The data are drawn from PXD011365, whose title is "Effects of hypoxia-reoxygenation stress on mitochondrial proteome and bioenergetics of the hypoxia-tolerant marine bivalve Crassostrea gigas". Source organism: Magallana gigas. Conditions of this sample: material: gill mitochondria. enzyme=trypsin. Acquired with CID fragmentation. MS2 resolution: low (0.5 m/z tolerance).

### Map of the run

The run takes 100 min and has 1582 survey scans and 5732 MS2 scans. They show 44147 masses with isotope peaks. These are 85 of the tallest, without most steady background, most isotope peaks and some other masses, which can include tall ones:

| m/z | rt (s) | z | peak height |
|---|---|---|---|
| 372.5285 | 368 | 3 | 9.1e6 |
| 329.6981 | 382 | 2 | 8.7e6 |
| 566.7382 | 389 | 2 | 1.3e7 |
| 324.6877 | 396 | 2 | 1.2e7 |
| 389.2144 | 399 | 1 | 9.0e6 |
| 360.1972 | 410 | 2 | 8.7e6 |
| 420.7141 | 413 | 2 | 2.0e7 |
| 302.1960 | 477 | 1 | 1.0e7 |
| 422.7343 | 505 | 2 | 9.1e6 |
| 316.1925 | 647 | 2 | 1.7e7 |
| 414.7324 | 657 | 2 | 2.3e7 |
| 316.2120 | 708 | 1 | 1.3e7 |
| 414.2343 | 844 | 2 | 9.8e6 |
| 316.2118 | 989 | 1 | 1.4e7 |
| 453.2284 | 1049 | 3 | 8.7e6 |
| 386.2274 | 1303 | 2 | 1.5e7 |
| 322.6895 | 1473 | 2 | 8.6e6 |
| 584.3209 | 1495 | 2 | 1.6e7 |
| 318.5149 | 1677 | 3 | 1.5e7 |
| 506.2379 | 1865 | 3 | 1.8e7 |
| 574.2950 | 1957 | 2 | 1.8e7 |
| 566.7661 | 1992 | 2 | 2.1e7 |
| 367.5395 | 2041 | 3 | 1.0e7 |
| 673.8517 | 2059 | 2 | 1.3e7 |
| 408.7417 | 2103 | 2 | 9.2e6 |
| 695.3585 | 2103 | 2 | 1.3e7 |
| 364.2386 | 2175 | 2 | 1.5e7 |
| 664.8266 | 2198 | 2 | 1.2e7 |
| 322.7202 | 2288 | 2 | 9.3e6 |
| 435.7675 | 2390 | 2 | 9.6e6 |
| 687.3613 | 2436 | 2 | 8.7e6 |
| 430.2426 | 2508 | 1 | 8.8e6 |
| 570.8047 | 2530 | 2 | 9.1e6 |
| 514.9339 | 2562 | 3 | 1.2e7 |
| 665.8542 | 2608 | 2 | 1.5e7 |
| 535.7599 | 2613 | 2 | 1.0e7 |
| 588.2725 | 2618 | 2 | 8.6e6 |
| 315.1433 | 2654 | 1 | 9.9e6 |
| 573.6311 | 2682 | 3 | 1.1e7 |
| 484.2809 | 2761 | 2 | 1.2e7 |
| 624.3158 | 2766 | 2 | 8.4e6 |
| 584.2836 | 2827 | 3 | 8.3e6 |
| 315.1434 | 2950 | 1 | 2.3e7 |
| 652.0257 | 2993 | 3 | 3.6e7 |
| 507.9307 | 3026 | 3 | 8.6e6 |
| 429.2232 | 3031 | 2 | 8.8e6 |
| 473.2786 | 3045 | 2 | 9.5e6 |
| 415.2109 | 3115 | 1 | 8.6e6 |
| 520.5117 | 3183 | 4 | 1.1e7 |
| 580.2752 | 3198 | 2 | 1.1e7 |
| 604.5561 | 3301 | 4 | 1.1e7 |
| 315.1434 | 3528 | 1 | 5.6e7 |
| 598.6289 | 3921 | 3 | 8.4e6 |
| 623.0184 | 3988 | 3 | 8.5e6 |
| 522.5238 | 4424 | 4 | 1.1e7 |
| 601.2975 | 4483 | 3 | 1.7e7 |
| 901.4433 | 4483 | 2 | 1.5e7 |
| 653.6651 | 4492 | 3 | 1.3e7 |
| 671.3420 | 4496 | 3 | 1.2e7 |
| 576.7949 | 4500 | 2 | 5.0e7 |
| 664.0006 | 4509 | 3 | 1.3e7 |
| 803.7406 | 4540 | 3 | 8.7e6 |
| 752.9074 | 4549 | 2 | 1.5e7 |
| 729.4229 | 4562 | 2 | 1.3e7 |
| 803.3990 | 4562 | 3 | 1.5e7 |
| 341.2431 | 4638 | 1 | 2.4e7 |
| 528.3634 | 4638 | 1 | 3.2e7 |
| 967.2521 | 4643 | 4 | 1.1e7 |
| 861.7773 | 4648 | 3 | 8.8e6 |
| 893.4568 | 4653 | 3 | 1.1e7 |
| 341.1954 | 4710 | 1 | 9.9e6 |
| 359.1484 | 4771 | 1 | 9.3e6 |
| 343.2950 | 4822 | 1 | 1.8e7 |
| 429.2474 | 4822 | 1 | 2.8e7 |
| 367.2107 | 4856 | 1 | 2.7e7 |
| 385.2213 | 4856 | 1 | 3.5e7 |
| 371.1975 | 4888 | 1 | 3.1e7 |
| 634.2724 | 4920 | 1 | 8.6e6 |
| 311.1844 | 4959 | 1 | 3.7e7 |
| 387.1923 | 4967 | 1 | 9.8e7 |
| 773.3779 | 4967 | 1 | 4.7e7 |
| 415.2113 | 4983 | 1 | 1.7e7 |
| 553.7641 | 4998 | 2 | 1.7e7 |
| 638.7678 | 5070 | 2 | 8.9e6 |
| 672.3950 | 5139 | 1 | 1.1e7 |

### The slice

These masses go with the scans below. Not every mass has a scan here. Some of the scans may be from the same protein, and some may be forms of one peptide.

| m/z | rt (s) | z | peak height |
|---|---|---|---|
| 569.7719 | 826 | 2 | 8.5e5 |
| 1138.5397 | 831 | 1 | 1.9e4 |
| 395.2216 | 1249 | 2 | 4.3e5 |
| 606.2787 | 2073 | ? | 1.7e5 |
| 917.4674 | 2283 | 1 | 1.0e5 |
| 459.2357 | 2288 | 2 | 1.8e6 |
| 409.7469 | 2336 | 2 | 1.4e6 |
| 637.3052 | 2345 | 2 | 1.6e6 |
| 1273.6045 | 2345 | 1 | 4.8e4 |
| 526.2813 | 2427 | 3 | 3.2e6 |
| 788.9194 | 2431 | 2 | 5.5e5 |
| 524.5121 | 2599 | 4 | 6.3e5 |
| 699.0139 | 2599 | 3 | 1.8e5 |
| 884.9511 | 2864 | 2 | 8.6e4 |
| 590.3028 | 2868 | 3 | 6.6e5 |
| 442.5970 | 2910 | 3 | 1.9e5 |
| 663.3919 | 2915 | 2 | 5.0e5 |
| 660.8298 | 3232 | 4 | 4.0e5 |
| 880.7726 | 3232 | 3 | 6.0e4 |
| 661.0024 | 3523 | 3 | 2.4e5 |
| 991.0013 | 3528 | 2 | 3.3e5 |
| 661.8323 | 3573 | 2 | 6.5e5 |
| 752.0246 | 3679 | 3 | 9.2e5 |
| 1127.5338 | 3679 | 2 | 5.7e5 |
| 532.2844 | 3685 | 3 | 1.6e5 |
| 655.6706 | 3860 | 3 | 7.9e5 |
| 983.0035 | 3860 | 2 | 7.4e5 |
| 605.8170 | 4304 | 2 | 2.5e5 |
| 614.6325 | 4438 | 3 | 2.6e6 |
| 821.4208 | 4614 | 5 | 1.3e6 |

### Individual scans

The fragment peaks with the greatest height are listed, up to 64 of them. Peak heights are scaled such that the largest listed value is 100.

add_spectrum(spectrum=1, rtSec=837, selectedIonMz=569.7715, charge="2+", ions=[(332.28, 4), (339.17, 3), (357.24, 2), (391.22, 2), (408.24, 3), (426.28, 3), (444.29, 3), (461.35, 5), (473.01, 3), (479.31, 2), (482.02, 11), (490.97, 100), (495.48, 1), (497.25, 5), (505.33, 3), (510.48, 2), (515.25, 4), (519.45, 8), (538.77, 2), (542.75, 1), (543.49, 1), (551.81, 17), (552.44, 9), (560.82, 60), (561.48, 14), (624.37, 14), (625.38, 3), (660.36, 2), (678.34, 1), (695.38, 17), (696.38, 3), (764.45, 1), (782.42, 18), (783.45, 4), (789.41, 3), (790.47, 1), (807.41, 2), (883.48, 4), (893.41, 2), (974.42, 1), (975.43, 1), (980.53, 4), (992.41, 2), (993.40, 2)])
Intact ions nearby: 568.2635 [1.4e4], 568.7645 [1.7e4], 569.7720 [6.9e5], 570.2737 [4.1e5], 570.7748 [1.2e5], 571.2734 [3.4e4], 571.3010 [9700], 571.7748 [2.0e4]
Candidate peptides:
- TGPTSAYEGQK 99%
From: Metalloendopeptidase (A0A8W8NU00, Magallana gigas)
Peak assignments: 332.28 -> y3; 357.24 -> b4; 426.28 -> b5-H2O; 461.35 -> y4; 482.02 -> y9-H2O²⁺; 490.97 -> y9²⁺; 497.25 -> b6-H2O; 515.25 -> b6; 519.45 -> y10²⁺; 560.82 -> p-H2O²⁺; 624.37 -> y5; 625.38 -> y5 isotope; 660.36 -> b7-H2O; 695.38 -> y6; 696.38 -> y6 isotope; 764.45 -> y7-H2O; 782.42 -> y7; 783.45 -> y7 isotope; 789.41 -> b8-H2O; 790.47 -> b8-H2O isotope; 807.41 -> b8; 883.48 -> y8; 975.43 -> b10-NH3; 980.53 -> y9; 992.41 -> b10; 993.40 -> b10 isotope

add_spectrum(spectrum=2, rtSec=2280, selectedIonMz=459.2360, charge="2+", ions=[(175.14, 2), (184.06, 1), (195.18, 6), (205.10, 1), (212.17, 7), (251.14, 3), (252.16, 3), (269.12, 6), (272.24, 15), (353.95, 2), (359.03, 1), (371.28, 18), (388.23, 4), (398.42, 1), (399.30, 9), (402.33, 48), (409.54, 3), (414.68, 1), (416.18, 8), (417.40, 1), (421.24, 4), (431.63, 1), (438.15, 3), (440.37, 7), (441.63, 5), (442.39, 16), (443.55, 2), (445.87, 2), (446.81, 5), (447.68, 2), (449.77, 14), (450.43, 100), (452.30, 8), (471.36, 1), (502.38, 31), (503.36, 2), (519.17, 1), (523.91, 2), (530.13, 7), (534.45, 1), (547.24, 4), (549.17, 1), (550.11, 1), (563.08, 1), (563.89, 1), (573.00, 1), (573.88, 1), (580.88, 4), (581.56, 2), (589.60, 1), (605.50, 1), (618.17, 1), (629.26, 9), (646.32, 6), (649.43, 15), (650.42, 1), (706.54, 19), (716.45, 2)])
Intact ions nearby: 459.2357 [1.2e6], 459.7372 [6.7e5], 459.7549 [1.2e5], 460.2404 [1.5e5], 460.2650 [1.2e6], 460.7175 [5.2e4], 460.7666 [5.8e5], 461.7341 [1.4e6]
Candidate peptides:
- NPGFMVPR 99%
From: Uncharacterized protein (A0A8W8IAP3, Magallana gigas)
Peak assignments: 175.14 -> y1; 195.18 -> b2-NH3; 212.17 -> b2; 251.14 -> b3-H2O; 252.16 -> b3-NH3; 269.12 -> b3; 272.24 -> y2; 371.28 -> y3; 388.23 -> a4; 399.30 -> b4-NH3; 402.33 -> y7²⁺; 416.18 -> b4; 450.43 -> p-H2O²⁺; 502.38 -> y4; 503.36 -> y4 isotope; 547.24 -> b5; 629.26 -> b6-NH3; 646.32 -> b6; 649.43 -> y5; 650.42 -> y5 isotope; 706.54 -> y6

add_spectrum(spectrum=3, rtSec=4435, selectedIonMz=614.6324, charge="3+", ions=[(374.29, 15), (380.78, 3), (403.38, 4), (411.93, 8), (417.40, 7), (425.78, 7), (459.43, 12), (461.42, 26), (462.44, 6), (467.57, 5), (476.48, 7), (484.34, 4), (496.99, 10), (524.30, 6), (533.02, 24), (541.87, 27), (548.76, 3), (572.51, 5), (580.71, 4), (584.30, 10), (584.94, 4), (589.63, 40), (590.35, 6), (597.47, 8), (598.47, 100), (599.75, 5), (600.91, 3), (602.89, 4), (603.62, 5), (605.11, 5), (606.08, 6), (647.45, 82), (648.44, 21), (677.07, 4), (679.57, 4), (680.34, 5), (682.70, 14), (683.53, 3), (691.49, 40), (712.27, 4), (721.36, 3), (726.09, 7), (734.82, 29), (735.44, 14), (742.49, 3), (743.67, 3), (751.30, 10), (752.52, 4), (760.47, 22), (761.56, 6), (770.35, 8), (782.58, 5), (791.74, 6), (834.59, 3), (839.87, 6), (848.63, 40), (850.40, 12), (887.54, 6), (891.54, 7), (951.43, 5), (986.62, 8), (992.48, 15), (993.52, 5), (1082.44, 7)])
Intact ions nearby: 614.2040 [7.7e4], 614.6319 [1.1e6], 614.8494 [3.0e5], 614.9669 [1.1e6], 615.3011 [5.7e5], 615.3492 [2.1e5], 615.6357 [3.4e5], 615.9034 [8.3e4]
Candidate peptides:
- SDRDNYVTMLWSNIK 99%
From: Metalloendopeptidase (A0A8W8NU00, Magallana gigas)
Peak assignments: 374.29 -> y3; 425.78 -> b7²⁺; 461.42 -> y4; 462.44 -> y4 isotope; 496.99 -> y8²⁺; 533.02 -> b9-H2O²⁺; 541.87 -> b9²⁺; 598.47 -> b10²⁺; 647.45 -> y5; 648.44 -> y5 isotope; 691.49 -> b11²⁺; 734.82 -> b12²⁺; 751.30 -> b6; 760.47 -> y6; 761.56 -> y6 isotope; 848.63 -> b14²⁺; 850.40 -> b7; 891.54 -> y7; 951.43 -> b8; 992.48 -> y8; 993.52 -> y8 isotope; 1082.44 -> b9

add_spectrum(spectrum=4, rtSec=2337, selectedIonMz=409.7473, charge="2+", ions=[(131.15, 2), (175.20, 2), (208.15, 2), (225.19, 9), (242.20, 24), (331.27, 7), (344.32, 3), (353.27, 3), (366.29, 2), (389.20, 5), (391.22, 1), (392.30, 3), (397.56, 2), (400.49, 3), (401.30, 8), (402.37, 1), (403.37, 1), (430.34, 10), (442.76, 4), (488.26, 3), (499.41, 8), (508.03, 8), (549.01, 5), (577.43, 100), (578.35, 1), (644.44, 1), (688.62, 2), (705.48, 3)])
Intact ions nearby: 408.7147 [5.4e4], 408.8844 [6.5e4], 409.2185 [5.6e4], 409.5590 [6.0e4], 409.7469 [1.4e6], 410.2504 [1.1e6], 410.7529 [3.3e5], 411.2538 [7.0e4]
Candidate peptides:
- IQFVGVR 99%
From: Metalloendopeptidase (A0A8W8NU00, Magallana gigas)
Peak assignments: 175.20 -> y1; 225.19 -> b2-NH3; 242.20 -> b2; 331.27 -> y3; 353.27 -> y6²⁺; 389.20 -> b3; 430.34 -> y4; 488.26 -> b4; 577.43 -> y5; 578.35 -> y5 isotope; 644.44 -> b6; 705.48 -> y6

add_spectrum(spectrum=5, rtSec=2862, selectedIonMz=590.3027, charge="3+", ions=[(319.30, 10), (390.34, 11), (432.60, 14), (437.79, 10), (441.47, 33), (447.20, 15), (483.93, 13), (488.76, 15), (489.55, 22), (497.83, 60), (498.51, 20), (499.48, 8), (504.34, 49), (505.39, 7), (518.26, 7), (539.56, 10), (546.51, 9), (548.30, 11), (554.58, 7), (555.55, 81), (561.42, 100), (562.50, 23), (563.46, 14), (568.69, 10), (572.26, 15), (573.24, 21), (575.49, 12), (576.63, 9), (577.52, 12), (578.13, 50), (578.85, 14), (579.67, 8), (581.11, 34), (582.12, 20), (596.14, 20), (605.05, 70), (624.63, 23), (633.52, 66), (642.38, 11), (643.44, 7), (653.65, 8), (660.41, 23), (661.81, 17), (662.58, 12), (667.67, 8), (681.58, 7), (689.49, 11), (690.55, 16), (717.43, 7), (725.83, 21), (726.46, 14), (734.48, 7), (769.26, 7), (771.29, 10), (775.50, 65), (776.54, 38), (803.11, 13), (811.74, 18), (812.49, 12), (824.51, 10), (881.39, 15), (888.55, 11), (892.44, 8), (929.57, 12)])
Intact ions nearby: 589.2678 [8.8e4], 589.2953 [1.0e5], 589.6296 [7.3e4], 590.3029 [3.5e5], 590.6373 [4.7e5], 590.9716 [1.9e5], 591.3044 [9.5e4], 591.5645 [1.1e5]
Candidate peptides:
- LHGGSPANFLDVGGGATAK 99%
From: Succinate--CoA ligase [ADP-forming] subunit beta, mitochondrial (CGI_10016417, K1QCQ5, Magallana gigas)
Peak assignments: 319.30 -> y3; 390.34 -> y4; 441.47 -> b9²⁺; 447.20 -> y5; 497.83 -> b10²⁺; 504.34 -> y6; 505.39 -> y6 isotope; 518.26 -> y11²⁺; 555.55 -> b11²⁺; 561.42 -> y7; 562.50 -> y7 isotope; 575.49 -> y12²⁺; 605.05 -> b12²⁺; 633.52 -> b13²⁺; 642.38 -> y8-H2O; 660.41 -> y8; 661.81 -> b14²⁺; 681.58 -> b15-H2O²⁺; 690.55 -> b15²⁺; 725.83 -> b16²⁺; 734.48 -> b8; 775.50 -> y9; 881.39 -> b9; 888.55 -> y10

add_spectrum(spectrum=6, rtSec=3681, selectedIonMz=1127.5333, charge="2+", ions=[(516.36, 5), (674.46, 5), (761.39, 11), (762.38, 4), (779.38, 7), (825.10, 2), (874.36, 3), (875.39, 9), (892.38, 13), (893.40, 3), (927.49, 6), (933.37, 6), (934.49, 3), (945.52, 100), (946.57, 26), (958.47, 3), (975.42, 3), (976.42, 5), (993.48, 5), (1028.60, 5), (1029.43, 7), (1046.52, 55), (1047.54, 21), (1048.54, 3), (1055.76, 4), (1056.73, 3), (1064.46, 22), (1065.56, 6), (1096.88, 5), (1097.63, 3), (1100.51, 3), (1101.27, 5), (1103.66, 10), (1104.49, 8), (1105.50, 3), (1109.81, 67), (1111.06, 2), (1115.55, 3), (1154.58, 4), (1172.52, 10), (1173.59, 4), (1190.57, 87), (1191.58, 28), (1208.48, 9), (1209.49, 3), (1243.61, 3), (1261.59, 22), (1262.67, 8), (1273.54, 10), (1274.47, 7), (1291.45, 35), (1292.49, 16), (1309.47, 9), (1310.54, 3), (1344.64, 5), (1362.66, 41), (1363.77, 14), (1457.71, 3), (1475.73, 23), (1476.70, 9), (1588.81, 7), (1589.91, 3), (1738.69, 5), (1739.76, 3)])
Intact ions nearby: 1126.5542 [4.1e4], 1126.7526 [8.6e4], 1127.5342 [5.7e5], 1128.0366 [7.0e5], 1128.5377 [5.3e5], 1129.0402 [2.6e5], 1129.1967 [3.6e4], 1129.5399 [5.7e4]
Candidate peptides:
- NSYDWIITAGSTPSSGTGPSGAK 90%
From: Metalloendopeptidase (A0A8W8NU00, Magallana gigas)
Peak assignments: 516.36 -> y6; 674.46 -> y8; 761.39 -> y9; 779.38 -> b6; 874.36 -> b7-H2O; 875.39 -> b7-NH3; 892.38 -> b7; 893.40 -> b7 isotope; 927.49 -> y11-H2O; 945.52 -> y11; 946.57 -> y11 isotope; 975.42 -> b8-H2O; 976.42 -> b8-NH3; 993.48 -> b8; 1028.60 -> y12-H2O; 1029.43 -> y12-NH3; 1046.52 -> y12; 1064.46 -> b9; 1065.56 -> b9 isotope; 1103.66 -> b10-H2O; 1115.55 -> y13-H2O; 1172.52 -> y14-H2O; 1190.57 -> y14; 1191.58 -> y14 isotope; 1208.48 -> b11; 1209.49 -> b11 isotope; 1243.61 -> y15-H2O; 1261.59 -> y15; 1262.67 -> y15 isotope; 1309.47 -> b12; 1310.54 -> b12 isotope; 1344.64 -> y16-H2O; 1362.66 -> y16; 1363.77 -> y16 isotope; 1457.71 -> y17-H2O; 1475.73 -> y17; 1588.81 -> y18; 1589.91 -> y18 isotope; 1738.69 -> b17; 1739.76 -> b17 isotope

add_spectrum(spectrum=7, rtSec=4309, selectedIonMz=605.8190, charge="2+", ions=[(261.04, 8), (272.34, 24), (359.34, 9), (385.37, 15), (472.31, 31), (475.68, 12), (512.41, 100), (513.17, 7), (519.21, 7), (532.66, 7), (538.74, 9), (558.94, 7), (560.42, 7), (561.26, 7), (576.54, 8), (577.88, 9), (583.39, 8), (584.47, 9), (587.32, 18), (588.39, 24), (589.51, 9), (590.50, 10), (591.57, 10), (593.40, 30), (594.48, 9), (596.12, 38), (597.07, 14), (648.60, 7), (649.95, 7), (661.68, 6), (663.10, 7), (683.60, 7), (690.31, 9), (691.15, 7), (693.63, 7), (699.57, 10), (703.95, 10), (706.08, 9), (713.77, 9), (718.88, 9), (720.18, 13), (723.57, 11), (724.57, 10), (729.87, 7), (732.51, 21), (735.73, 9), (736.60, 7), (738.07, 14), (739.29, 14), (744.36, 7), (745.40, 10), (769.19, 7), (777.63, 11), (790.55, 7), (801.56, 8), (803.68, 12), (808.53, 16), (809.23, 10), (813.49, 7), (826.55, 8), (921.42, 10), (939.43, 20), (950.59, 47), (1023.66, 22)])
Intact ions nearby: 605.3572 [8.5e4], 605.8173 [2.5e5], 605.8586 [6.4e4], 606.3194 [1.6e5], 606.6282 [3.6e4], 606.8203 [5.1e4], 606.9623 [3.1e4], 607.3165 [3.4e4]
Candidate peptides:
- FIFAEMSLPR 50%
- FLFAEMSLPR 50%
Mass alone cannot separate the I and L versions.
From: Metalloendopeptidase (CGI_10008190, K1PLE9, Magallana gigas)
Peak assignments (top candidate): 261.04 -> b2; 272.34 -> y2; 385.37 -> y3; 472.31 -> y4; 532.66 -> y9²⁺; 590.50 -> b5-H2O; 732.51 -> y6; 739.29 -> b6; 803.68 -> y7; 808.53 -> b7-H2O; 826.55 -> b7; 921.42 -> b8-H2O; 939.43 -> b8; 950.59 -> y8

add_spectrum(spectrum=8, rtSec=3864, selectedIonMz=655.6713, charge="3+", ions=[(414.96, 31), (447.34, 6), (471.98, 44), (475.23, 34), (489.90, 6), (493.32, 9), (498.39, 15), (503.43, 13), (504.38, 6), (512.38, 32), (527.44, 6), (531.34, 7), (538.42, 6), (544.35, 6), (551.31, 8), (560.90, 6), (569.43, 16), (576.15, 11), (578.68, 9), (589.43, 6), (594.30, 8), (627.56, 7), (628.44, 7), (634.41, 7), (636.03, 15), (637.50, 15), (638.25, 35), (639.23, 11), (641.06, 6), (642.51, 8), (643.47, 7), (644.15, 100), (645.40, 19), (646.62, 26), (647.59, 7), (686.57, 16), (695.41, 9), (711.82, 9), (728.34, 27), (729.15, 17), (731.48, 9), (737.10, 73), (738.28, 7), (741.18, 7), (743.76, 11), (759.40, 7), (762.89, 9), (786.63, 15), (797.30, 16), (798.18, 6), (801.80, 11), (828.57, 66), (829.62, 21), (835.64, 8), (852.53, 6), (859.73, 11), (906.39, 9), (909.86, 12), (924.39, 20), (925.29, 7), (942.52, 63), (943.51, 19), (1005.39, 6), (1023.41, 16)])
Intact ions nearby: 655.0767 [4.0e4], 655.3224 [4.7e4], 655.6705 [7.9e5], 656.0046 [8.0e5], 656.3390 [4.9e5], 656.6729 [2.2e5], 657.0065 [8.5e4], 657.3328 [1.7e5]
Candidate peptides:
- ETYVTTDNVNPNLMLLK 99%
From: Metalloendopeptidase (A0A8W8NU00, Magallana gigas)
Peak assignments: 414.96 -> y7²⁺; 471.98 -> y8²⁺; 475.23 -> b4-H2O; 493.32 -> b4; 503.43 -> b9-H2O²⁺; 512.38 -> b9²⁺; 569.43 -> b10²⁺; 578.68 -> y10²⁺; 594.30 -> b5; 636.03 -> y11²⁺; 686.57 -> y12²⁺; 695.41 -> b6; 731.48 -> y6; 737.10 -> y13²⁺; 786.63 -> y14²⁺; 828.57 -> y7; 829.62 -> y7 isotope; 906.39 -> b8-H2O; 924.39 -> b8; 925.29 -> b8 isotope; 942.52 -> y8; 943.51 -> y8 isotope; 1023.41 -> b9

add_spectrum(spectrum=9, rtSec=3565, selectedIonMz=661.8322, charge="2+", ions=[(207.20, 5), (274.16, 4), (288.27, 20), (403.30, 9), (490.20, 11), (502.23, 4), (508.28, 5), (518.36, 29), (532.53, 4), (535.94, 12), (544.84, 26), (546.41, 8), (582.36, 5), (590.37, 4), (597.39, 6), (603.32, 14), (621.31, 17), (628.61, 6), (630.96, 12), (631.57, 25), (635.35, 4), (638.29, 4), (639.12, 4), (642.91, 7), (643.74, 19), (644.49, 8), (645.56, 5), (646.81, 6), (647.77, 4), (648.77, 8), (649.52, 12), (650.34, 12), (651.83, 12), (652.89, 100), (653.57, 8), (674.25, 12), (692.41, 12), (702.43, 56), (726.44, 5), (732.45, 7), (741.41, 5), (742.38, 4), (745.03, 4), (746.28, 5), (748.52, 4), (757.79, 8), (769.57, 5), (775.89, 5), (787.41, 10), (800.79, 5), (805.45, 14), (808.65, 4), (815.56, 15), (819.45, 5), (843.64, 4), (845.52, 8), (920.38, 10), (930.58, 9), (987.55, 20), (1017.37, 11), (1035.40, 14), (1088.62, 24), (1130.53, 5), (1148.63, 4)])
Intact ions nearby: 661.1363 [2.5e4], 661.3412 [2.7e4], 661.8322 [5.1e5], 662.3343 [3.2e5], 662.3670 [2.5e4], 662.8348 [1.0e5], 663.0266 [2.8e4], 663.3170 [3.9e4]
Candidate peptides:
- SFTGDIAIDDIR 50%
- SFTGDIALDDIR 50%
Mass alone cannot separate the I and L versions.
From: Metalloendopeptidase (A0A8W8NU00, Magallana gigas)
Peak assignments (top candidate): 207.20 -> a2; 288.27 -> y2; 403.30 -> y3; 490.20 -> b5-H2O; 508.28 -> b5; 518.36 -> y4; 535.94 -> y10-H2O²⁺; 544.84 -> y10²⁺; 603.32 -> b6-H2O; 621.31 -> b6; 631.57 -> y5; 652.89 -> p-H2O²⁺; 692.41 -> b7; 702.43 -> y6; 787.41 -> b8-H2O; 805.45 -> b8; 815.56 -> y7; 920.38 -> b9; 930.58 -> y8; 987.55 -> y9; 1035.40 -> b10; 1088.62 -> y10; 1130.53 -> b11-H2O; 1148.63 -> b11

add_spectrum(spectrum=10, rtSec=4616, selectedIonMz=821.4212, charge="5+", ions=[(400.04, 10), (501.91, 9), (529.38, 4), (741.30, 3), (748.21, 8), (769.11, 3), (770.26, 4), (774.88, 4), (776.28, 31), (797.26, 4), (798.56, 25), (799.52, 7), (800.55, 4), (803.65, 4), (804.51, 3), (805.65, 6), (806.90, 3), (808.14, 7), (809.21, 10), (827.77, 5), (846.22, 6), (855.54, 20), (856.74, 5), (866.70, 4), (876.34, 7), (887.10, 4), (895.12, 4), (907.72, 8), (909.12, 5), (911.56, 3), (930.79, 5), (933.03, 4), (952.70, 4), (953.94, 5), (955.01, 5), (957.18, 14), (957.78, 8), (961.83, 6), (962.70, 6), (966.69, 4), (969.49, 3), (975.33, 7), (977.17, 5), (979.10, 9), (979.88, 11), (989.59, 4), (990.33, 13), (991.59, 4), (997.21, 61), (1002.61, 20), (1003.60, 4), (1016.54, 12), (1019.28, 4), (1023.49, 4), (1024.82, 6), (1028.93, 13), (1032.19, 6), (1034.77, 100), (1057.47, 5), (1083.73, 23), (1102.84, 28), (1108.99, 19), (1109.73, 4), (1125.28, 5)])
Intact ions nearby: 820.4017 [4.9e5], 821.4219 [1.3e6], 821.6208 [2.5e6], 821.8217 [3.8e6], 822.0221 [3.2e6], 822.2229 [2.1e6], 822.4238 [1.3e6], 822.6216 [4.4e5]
Candidate peptides: no peptide assigned

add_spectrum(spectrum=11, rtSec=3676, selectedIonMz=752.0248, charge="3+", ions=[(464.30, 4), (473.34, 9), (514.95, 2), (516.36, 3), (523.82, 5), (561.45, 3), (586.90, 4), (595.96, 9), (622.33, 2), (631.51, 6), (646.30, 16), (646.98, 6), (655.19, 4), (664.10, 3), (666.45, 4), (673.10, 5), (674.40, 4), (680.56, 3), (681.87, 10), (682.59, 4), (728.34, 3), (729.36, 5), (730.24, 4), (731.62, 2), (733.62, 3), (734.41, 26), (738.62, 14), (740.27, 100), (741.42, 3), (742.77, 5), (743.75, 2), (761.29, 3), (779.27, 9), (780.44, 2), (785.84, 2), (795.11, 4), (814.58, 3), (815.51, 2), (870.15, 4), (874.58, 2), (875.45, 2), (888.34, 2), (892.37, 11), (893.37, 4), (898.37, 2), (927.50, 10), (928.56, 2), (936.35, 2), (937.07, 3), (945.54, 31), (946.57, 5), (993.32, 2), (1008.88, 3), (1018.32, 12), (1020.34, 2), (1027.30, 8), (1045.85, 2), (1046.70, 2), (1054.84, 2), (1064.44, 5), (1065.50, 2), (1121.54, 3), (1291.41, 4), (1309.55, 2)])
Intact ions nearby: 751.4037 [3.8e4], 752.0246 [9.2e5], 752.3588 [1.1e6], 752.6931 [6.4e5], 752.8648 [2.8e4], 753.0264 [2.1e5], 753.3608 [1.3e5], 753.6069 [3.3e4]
Same neutral mass as scan 6, in a different charge state and at about the same time. Recurring here: that scan's b6, b7, b8, b9, b12, y6 and y8.
Candidate peptides:
- NSYDWIITAGSTPSSGTGPSGAK 99%
From: Metalloendopeptidase (A0A8W8NU00, Magallana gigas)
Peak assignments: 473.34 -> y11²⁺; 516.36 -> y6; 523.82 -> y12²⁺; 595.96 -> y14²⁺ or b11-H2O²⁺; 646.30 -> b12-H2O²⁺; 674.40 -> y8; 681.87 -> y16²⁺; 738.62 -> y17²⁺ or b14-H2O²⁺; 779.27 -> b6; 780.44 -> b6 isotope; 795.11 -> y18²⁺; 892.37 -> b7; 893.37 -> b7 isotope; 898.37 -> b18²⁺; 927.50 -> y11-H2O; 928.56 -> y11-H2O isotope; 945.54 -> y20²⁺ or y11; 993.32 -> b8; 1027.30 -> y21²⁺; 1064.44 -> b9; 1065.50 -> b9 isotope; 1121.54 -> b10; 1309.55 -> b12

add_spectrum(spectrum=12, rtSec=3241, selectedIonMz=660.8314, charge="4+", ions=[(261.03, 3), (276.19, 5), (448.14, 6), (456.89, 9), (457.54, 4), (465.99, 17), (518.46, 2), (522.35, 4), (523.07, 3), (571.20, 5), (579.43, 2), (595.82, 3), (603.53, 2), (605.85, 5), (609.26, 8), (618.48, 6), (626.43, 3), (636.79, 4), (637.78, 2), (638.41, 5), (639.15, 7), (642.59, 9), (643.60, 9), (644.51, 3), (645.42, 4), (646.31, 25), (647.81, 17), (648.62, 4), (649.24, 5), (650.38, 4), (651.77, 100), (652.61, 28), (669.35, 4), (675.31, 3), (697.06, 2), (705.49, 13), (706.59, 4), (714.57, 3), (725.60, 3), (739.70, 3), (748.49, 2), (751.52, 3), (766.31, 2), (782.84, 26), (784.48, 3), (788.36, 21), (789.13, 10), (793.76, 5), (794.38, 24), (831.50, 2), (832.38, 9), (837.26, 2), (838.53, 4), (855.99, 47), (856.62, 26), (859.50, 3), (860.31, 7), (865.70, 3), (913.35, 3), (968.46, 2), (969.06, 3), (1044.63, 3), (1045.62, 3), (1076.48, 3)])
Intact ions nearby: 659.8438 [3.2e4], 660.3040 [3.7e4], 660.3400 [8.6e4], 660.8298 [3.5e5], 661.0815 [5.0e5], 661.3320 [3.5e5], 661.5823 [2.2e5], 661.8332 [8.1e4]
Candidate peptides:
- LFYVDFGGRRPEGSEPQSTQLEK 99%
From: Calcium-binding mitochondrial carrier protein Aralar1 (CGI_10018434, K1QSK4, Magallana gigas)
Peak assignments: 276.19 -> y2; 465.99 -> y8²⁺; 618.48 -> y5; 638.41 -> b5; 705.49 -> y6; 706.59 -> y6 isotope; 782.84 -> b14-H2O²⁺ or b14-NH3²⁺; 788.36 -> y21-H2O³⁺; 794.38 -> y21³⁺; 832.38 -> b22³⁺; 855.99 -> b15²⁺

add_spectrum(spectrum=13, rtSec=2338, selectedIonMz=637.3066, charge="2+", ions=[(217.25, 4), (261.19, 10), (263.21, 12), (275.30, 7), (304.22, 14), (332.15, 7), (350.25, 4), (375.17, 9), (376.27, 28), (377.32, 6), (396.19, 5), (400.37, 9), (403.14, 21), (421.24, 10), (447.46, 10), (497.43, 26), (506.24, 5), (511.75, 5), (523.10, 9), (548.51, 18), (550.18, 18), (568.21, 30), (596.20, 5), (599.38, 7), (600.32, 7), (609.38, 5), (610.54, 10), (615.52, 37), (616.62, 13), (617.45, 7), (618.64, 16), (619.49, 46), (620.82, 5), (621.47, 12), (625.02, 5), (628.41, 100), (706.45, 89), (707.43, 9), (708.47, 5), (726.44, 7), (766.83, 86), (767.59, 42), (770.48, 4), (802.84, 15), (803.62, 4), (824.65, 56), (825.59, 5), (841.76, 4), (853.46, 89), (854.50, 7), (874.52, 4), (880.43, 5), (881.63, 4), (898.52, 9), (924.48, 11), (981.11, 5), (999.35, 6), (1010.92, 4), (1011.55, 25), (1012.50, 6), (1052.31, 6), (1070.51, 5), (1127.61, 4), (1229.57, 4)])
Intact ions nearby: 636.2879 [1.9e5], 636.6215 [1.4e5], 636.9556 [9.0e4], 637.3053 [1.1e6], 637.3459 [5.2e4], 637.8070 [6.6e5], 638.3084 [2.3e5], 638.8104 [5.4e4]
Candidate peptides:
- FDSAFASTATAGK 99%
From: Metalloendopeptidase (A0A8W8NU00, Magallana gigas)
Peak assignments: 263.21 -> b2; 275.30 -> y3; 332.15 -> b3-H2O; 350.25 -> b3; 376.27 -> y4; 377.32 -> y4 isotope; 403.14 -> b4-H2O; 421.24 -> b4; 447.46 -> y5; 497.43 -> y11-H2O²⁺; 506.24 -> y11²⁺; 548.51 -> y6; 550.18 -> b5-H2O; 568.21 -> b5; 621.47 -> b6-H2O; 628.41 -> p-H2O²⁺; 706.45 -> y8; 707.43 -> y8 isotope; 726.44 -> b7; 853.46 -> y9; 854.50 -> y9 isotope; 880.43 -> b9-H2O; 898.52 -> b9; 924.48 -> y10; 999.35 -> b10; 1011.55 -> y11; 1012.50 -> y11 isotope; 1070.51 -> b11; 1127.61 -> b12

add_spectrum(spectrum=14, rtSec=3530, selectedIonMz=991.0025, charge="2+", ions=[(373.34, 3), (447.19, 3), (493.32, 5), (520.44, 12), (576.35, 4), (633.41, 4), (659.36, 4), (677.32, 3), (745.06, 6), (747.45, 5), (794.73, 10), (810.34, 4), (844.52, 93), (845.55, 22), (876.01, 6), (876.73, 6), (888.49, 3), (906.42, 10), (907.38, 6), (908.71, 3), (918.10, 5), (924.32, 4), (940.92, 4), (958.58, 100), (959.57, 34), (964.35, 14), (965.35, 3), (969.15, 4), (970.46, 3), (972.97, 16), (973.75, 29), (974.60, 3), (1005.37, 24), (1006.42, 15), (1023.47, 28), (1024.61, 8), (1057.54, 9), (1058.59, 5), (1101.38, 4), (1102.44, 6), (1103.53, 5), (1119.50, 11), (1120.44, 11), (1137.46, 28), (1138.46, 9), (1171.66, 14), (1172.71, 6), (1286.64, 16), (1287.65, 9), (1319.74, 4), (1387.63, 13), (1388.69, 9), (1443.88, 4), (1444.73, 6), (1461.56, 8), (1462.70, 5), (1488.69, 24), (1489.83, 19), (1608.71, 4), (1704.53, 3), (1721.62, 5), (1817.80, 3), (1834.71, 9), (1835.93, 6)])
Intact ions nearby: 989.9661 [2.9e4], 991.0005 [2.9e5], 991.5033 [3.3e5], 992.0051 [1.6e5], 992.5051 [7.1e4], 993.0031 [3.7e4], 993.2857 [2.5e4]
Relative to scan 8, the neutral mass is about 16.00 Da heavier. Recurring here: that scan's b4, b8 and b9. Shifted by that mass, divided by the ion's charge: scan 8's y6 to 747.45, y7 to 844.52, y8 to 958.58, y13²⁺ to 745.06, y14²⁺ to 794.73.
Candidate peptides:
- ETYVTTDNVNPNLM(ox)LLK 99%
From: Metalloendopeptidase (A0A8W8NU00, Magallana gigas)
Peak assignments: 373.34 -> y3; 493.32 -> b4; 520.44 -> y4; 576.35 -> b5-H2O; 633.41 -> y5; 677.32 -> b6-H2O; 745.06 -> y13²⁺; 747.45 -> y6; 794.73 -> y14²⁺; 810.34 -> b7; 844.52 -> y7; 845.55 -> y7 isotope; 876.01 -> y15²⁺; 906.42 -> b8-H2O; 924.32 -> b8; 958.58 -> y8; 959.57 -> y8 isotope; 1005.37 -> b9-H2O; 1023.47 -> b9; 1024.61 -> b9 isotope; 1057.54 -> y9; 1058.59 -> y9 isotope; 1119.50 -> b10-H2O; 1120.44 -> b10-NH3; 1137.46 -> b10; 1138.46 -> b10 isotope; 1171.66 -> y10; 1172.71 -> y10 isotope; 1286.64 -> y11; 1287.65 -> y11 isotope; 1387.63 -> y12; 1388.69 -> y12 isotope; 1444.73 -> b13-NH3; 1461.56 -> b13; 1462.70 -> b13 isotope; 1488.69 -> y13; 1489.83 -> y13 isotope; 1608.71 -> b14; 1721.62 -> b15; 1817.80 -> b16-NH3; 1834.71 -> b16

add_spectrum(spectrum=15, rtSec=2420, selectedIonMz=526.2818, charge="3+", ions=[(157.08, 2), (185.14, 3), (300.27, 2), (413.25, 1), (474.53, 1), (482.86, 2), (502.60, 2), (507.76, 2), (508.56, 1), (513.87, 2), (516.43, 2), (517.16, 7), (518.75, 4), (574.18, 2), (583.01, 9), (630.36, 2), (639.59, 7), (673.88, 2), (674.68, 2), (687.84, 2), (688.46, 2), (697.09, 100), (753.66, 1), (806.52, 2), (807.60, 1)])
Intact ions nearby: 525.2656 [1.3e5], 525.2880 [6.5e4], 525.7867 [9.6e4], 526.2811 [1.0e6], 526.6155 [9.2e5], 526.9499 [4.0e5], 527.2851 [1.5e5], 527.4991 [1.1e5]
Candidate peptides:
- AIDLQDKYQNIGAK 99%
From: Heat shock protein 60 (A0A8W8MC43, Magallana gigas)
Peak assignments: 185.14 -> b2; 413.25 -> b4; 518.75 -> y9²⁺; 583.01 -> y10²⁺; 639.59 -> y11²⁺; 697.09 -> y12²⁺

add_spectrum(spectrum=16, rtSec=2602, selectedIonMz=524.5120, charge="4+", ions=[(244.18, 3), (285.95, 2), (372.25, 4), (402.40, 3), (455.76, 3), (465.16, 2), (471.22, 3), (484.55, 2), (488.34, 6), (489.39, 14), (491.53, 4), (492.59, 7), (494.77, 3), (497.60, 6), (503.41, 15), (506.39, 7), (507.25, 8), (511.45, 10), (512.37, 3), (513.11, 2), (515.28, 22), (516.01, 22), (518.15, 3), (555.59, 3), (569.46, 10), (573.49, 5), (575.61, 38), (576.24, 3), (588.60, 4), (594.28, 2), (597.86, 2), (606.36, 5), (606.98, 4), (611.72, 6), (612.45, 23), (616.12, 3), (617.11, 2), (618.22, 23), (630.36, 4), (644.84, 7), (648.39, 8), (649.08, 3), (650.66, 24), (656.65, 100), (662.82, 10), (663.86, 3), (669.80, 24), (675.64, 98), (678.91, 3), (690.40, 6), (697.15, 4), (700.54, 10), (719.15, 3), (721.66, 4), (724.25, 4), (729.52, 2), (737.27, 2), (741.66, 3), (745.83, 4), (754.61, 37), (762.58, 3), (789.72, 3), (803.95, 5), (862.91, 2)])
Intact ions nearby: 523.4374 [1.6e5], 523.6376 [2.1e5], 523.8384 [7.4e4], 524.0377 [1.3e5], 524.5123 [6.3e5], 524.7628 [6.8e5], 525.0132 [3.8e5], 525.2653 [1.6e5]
Candidate peptides:
- AGDQGNAWHRGEIDVGTIAK 99%
From: a variant or close relative of Metalloendopeptidase (A0A8W8NU00, Magallana gigas)
Peak assignments: 244.18 -> b3; 372.25 -> b4; 489.39 -> y5; 503.41 -> b14³⁺; 515.28 -> a6; 575.61 -> y16³⁺ or b11²⁺; 618.22 -> y17³⁺; 648.39 -> y12²⁺; 656.65 -> y18³⁺; 675.64 -> y19³⁺; 754.61 -> b14²⁺

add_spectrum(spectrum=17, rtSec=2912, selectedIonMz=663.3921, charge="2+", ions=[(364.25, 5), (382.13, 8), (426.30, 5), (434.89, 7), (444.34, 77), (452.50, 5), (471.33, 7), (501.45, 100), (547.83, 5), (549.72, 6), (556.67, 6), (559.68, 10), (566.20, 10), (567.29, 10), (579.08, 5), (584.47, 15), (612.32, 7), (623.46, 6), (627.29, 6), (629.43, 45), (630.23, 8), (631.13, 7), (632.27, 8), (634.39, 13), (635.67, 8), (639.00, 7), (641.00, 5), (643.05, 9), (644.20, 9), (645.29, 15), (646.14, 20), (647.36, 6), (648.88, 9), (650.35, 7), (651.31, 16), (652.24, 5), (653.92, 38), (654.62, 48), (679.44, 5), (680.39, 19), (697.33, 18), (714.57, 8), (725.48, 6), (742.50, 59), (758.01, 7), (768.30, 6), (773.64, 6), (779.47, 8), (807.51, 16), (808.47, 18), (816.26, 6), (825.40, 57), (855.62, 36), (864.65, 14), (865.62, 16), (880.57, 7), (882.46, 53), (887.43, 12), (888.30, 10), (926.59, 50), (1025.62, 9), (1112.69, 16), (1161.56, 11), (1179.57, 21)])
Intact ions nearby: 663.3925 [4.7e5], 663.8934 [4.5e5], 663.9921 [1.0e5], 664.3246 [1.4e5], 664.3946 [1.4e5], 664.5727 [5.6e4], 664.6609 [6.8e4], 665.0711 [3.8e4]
Candidate peptides:
- VNSVAILQGPSIK 99%
From: Metalloendopeptidase (A0A8W8NU00, Magallana gigas)
Peak assignments: 382.13 -> b4-H2O; 426.30 -> y4-H2O; 444.34 -> y4; 471.33 -> b5; 501.45 -> y5; 584.47 -> b6; 612.32 -> y6-NH3; 629.43 -> y6; 654.62 -> p-H2O²⁺; 679.44 -> b7-H2O; 680.39 -> b7-NH3; 697.33 -> b7; 725.48 -> y7-NH3; 742.50 -> y7; 807.51 -> b8-H2O; 808.47 -> b8-NH3; 825.40 -> b8; 855.62 -> y8; 864.65 -> b9-H2O; 865.62 -> b9-NH3; 882.46 -> b9; 926.59 -> y9; 1025.62 -> y10; 1112.69 -> y11; 1161.56 -> b12-H2O; 1179.57 -> b12

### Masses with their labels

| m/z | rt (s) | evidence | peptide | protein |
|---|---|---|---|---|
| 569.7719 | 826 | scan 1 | TGPTSAYEGQK | Metalloendopeptidase (A0A8W8NU00) |
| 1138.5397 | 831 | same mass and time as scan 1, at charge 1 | TGPTSAYEGQK | Metalloendopeptidase (A0A8W8NU00) |
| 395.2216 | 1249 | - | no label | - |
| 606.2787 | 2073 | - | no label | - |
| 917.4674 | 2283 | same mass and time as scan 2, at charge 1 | NPGFMVPR | Uncharacterized protein (A0A8W8IAP3) |
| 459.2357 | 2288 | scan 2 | NPGFMVPR | Uncharacterized protein (A0A8W8IAP3) |
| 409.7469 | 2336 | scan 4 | IQFVGVR | Metalloendopeptidase (A0A8W8NU00) |
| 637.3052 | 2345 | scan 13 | FDSAFASTATAGK | Metalloendopeptidase (A0A8W8NU00) |
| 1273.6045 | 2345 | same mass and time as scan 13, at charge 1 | FDSAFASTATAGK | Metalloendopeptidase (A0A8W8NU00) |
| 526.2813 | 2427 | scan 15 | AIDLQDKYQNIGAK | Heat shock protein 60 (A0A8W8MC43) |
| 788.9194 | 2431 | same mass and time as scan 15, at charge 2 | AIDLQDKYQNIGAK | Heat shock protein 60 (A0A8W8MC43) |
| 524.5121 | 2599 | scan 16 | AGDQGNAWHRGEIDVGTIAK | a variant or close relative of Metalloendopeptidase (A0A8W8NU00) |
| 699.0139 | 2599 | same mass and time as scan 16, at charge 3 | AGDQGNAWHRGEIDVGTIAK | a variant or close relative of Metalloendopeptidase (A0A8W8NU00) |
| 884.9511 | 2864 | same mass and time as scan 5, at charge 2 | LHGGSPANFLDVGGGATAK | Succinate--CoA ligase [ADP-forming] subunit beta, mitochondrial (K1QCQ5) |
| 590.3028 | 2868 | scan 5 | LHGGSPANFLDVGGGATAK | Succinate--CoA ligase [ADP-forming] subunit beta, mitochondrial (K1QCQ5) |
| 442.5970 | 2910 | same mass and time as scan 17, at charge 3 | VNSVAILQGPSIK | Metalloendopeptidase (A0A8W8NU00) |
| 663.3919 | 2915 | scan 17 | VNSVAILQGPSIK | Metalloendopeptidase (A0A8W8NU00) |
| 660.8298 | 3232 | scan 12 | LFYVDFGGRRPEGSEPQSTQLEK | Calcium-binding mitochondrial carrier protein Aralar1 (K1QSK4) |
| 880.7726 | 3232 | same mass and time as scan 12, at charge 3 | LFYVDFGGRRPEGSEPQSTQLEK | Calcium-binding mitochondrial carrier protein Aralar1 (K1QSK4) |
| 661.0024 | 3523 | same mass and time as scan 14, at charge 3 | ETYVTTDNVNPNLM(ox)LLK | Metalloendopeptidase (A0A8W8NU00) |
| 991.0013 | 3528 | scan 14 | ETYVTTDNVNPNLM(ox)LLK | Metalloendopeptidase (A0A8W8NU00) |
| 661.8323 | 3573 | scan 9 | SFTGDIAIDDIR (I or L uncertain) | Metalloendopeptidase (A0A8W8NU00) |
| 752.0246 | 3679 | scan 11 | NSYDWIITAGSTPSSGTGPSGAK | Metalloendopeptidase (A0A8W8NU00) |
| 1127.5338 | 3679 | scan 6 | NSYDWIITAGSTPSSGTGPSGAK | Metalloendopeptidase (A0A8W8NU00) |
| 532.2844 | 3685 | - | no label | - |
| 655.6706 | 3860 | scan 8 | ETYVTTDNVNPNLMLLK | Metalloendopeptidase (A0A8W8NU00) |
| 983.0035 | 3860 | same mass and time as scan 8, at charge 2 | ETYVTTDNVNPNLMLLK | Metalloendopeptidase (A0A8W8NU00) |
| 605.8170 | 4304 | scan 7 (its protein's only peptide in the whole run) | FIFAEMSLPR (I or L uncertain) | Metalloendopeptidase (K1PLE9) (rests on one peptide) |
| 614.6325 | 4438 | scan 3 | SDRDNYVTMLWSNIK | Metalloendopeptidase (A0A8W8NU00) |
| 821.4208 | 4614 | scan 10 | no label | - |

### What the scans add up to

- Scans 1, 3, 4, 6, 8, 9, 11, 13, 14, 16 and 17: 9 peptides of Metalloendopeptidase (A0A8W8NU00, Magallana gigas) or of its close relatives.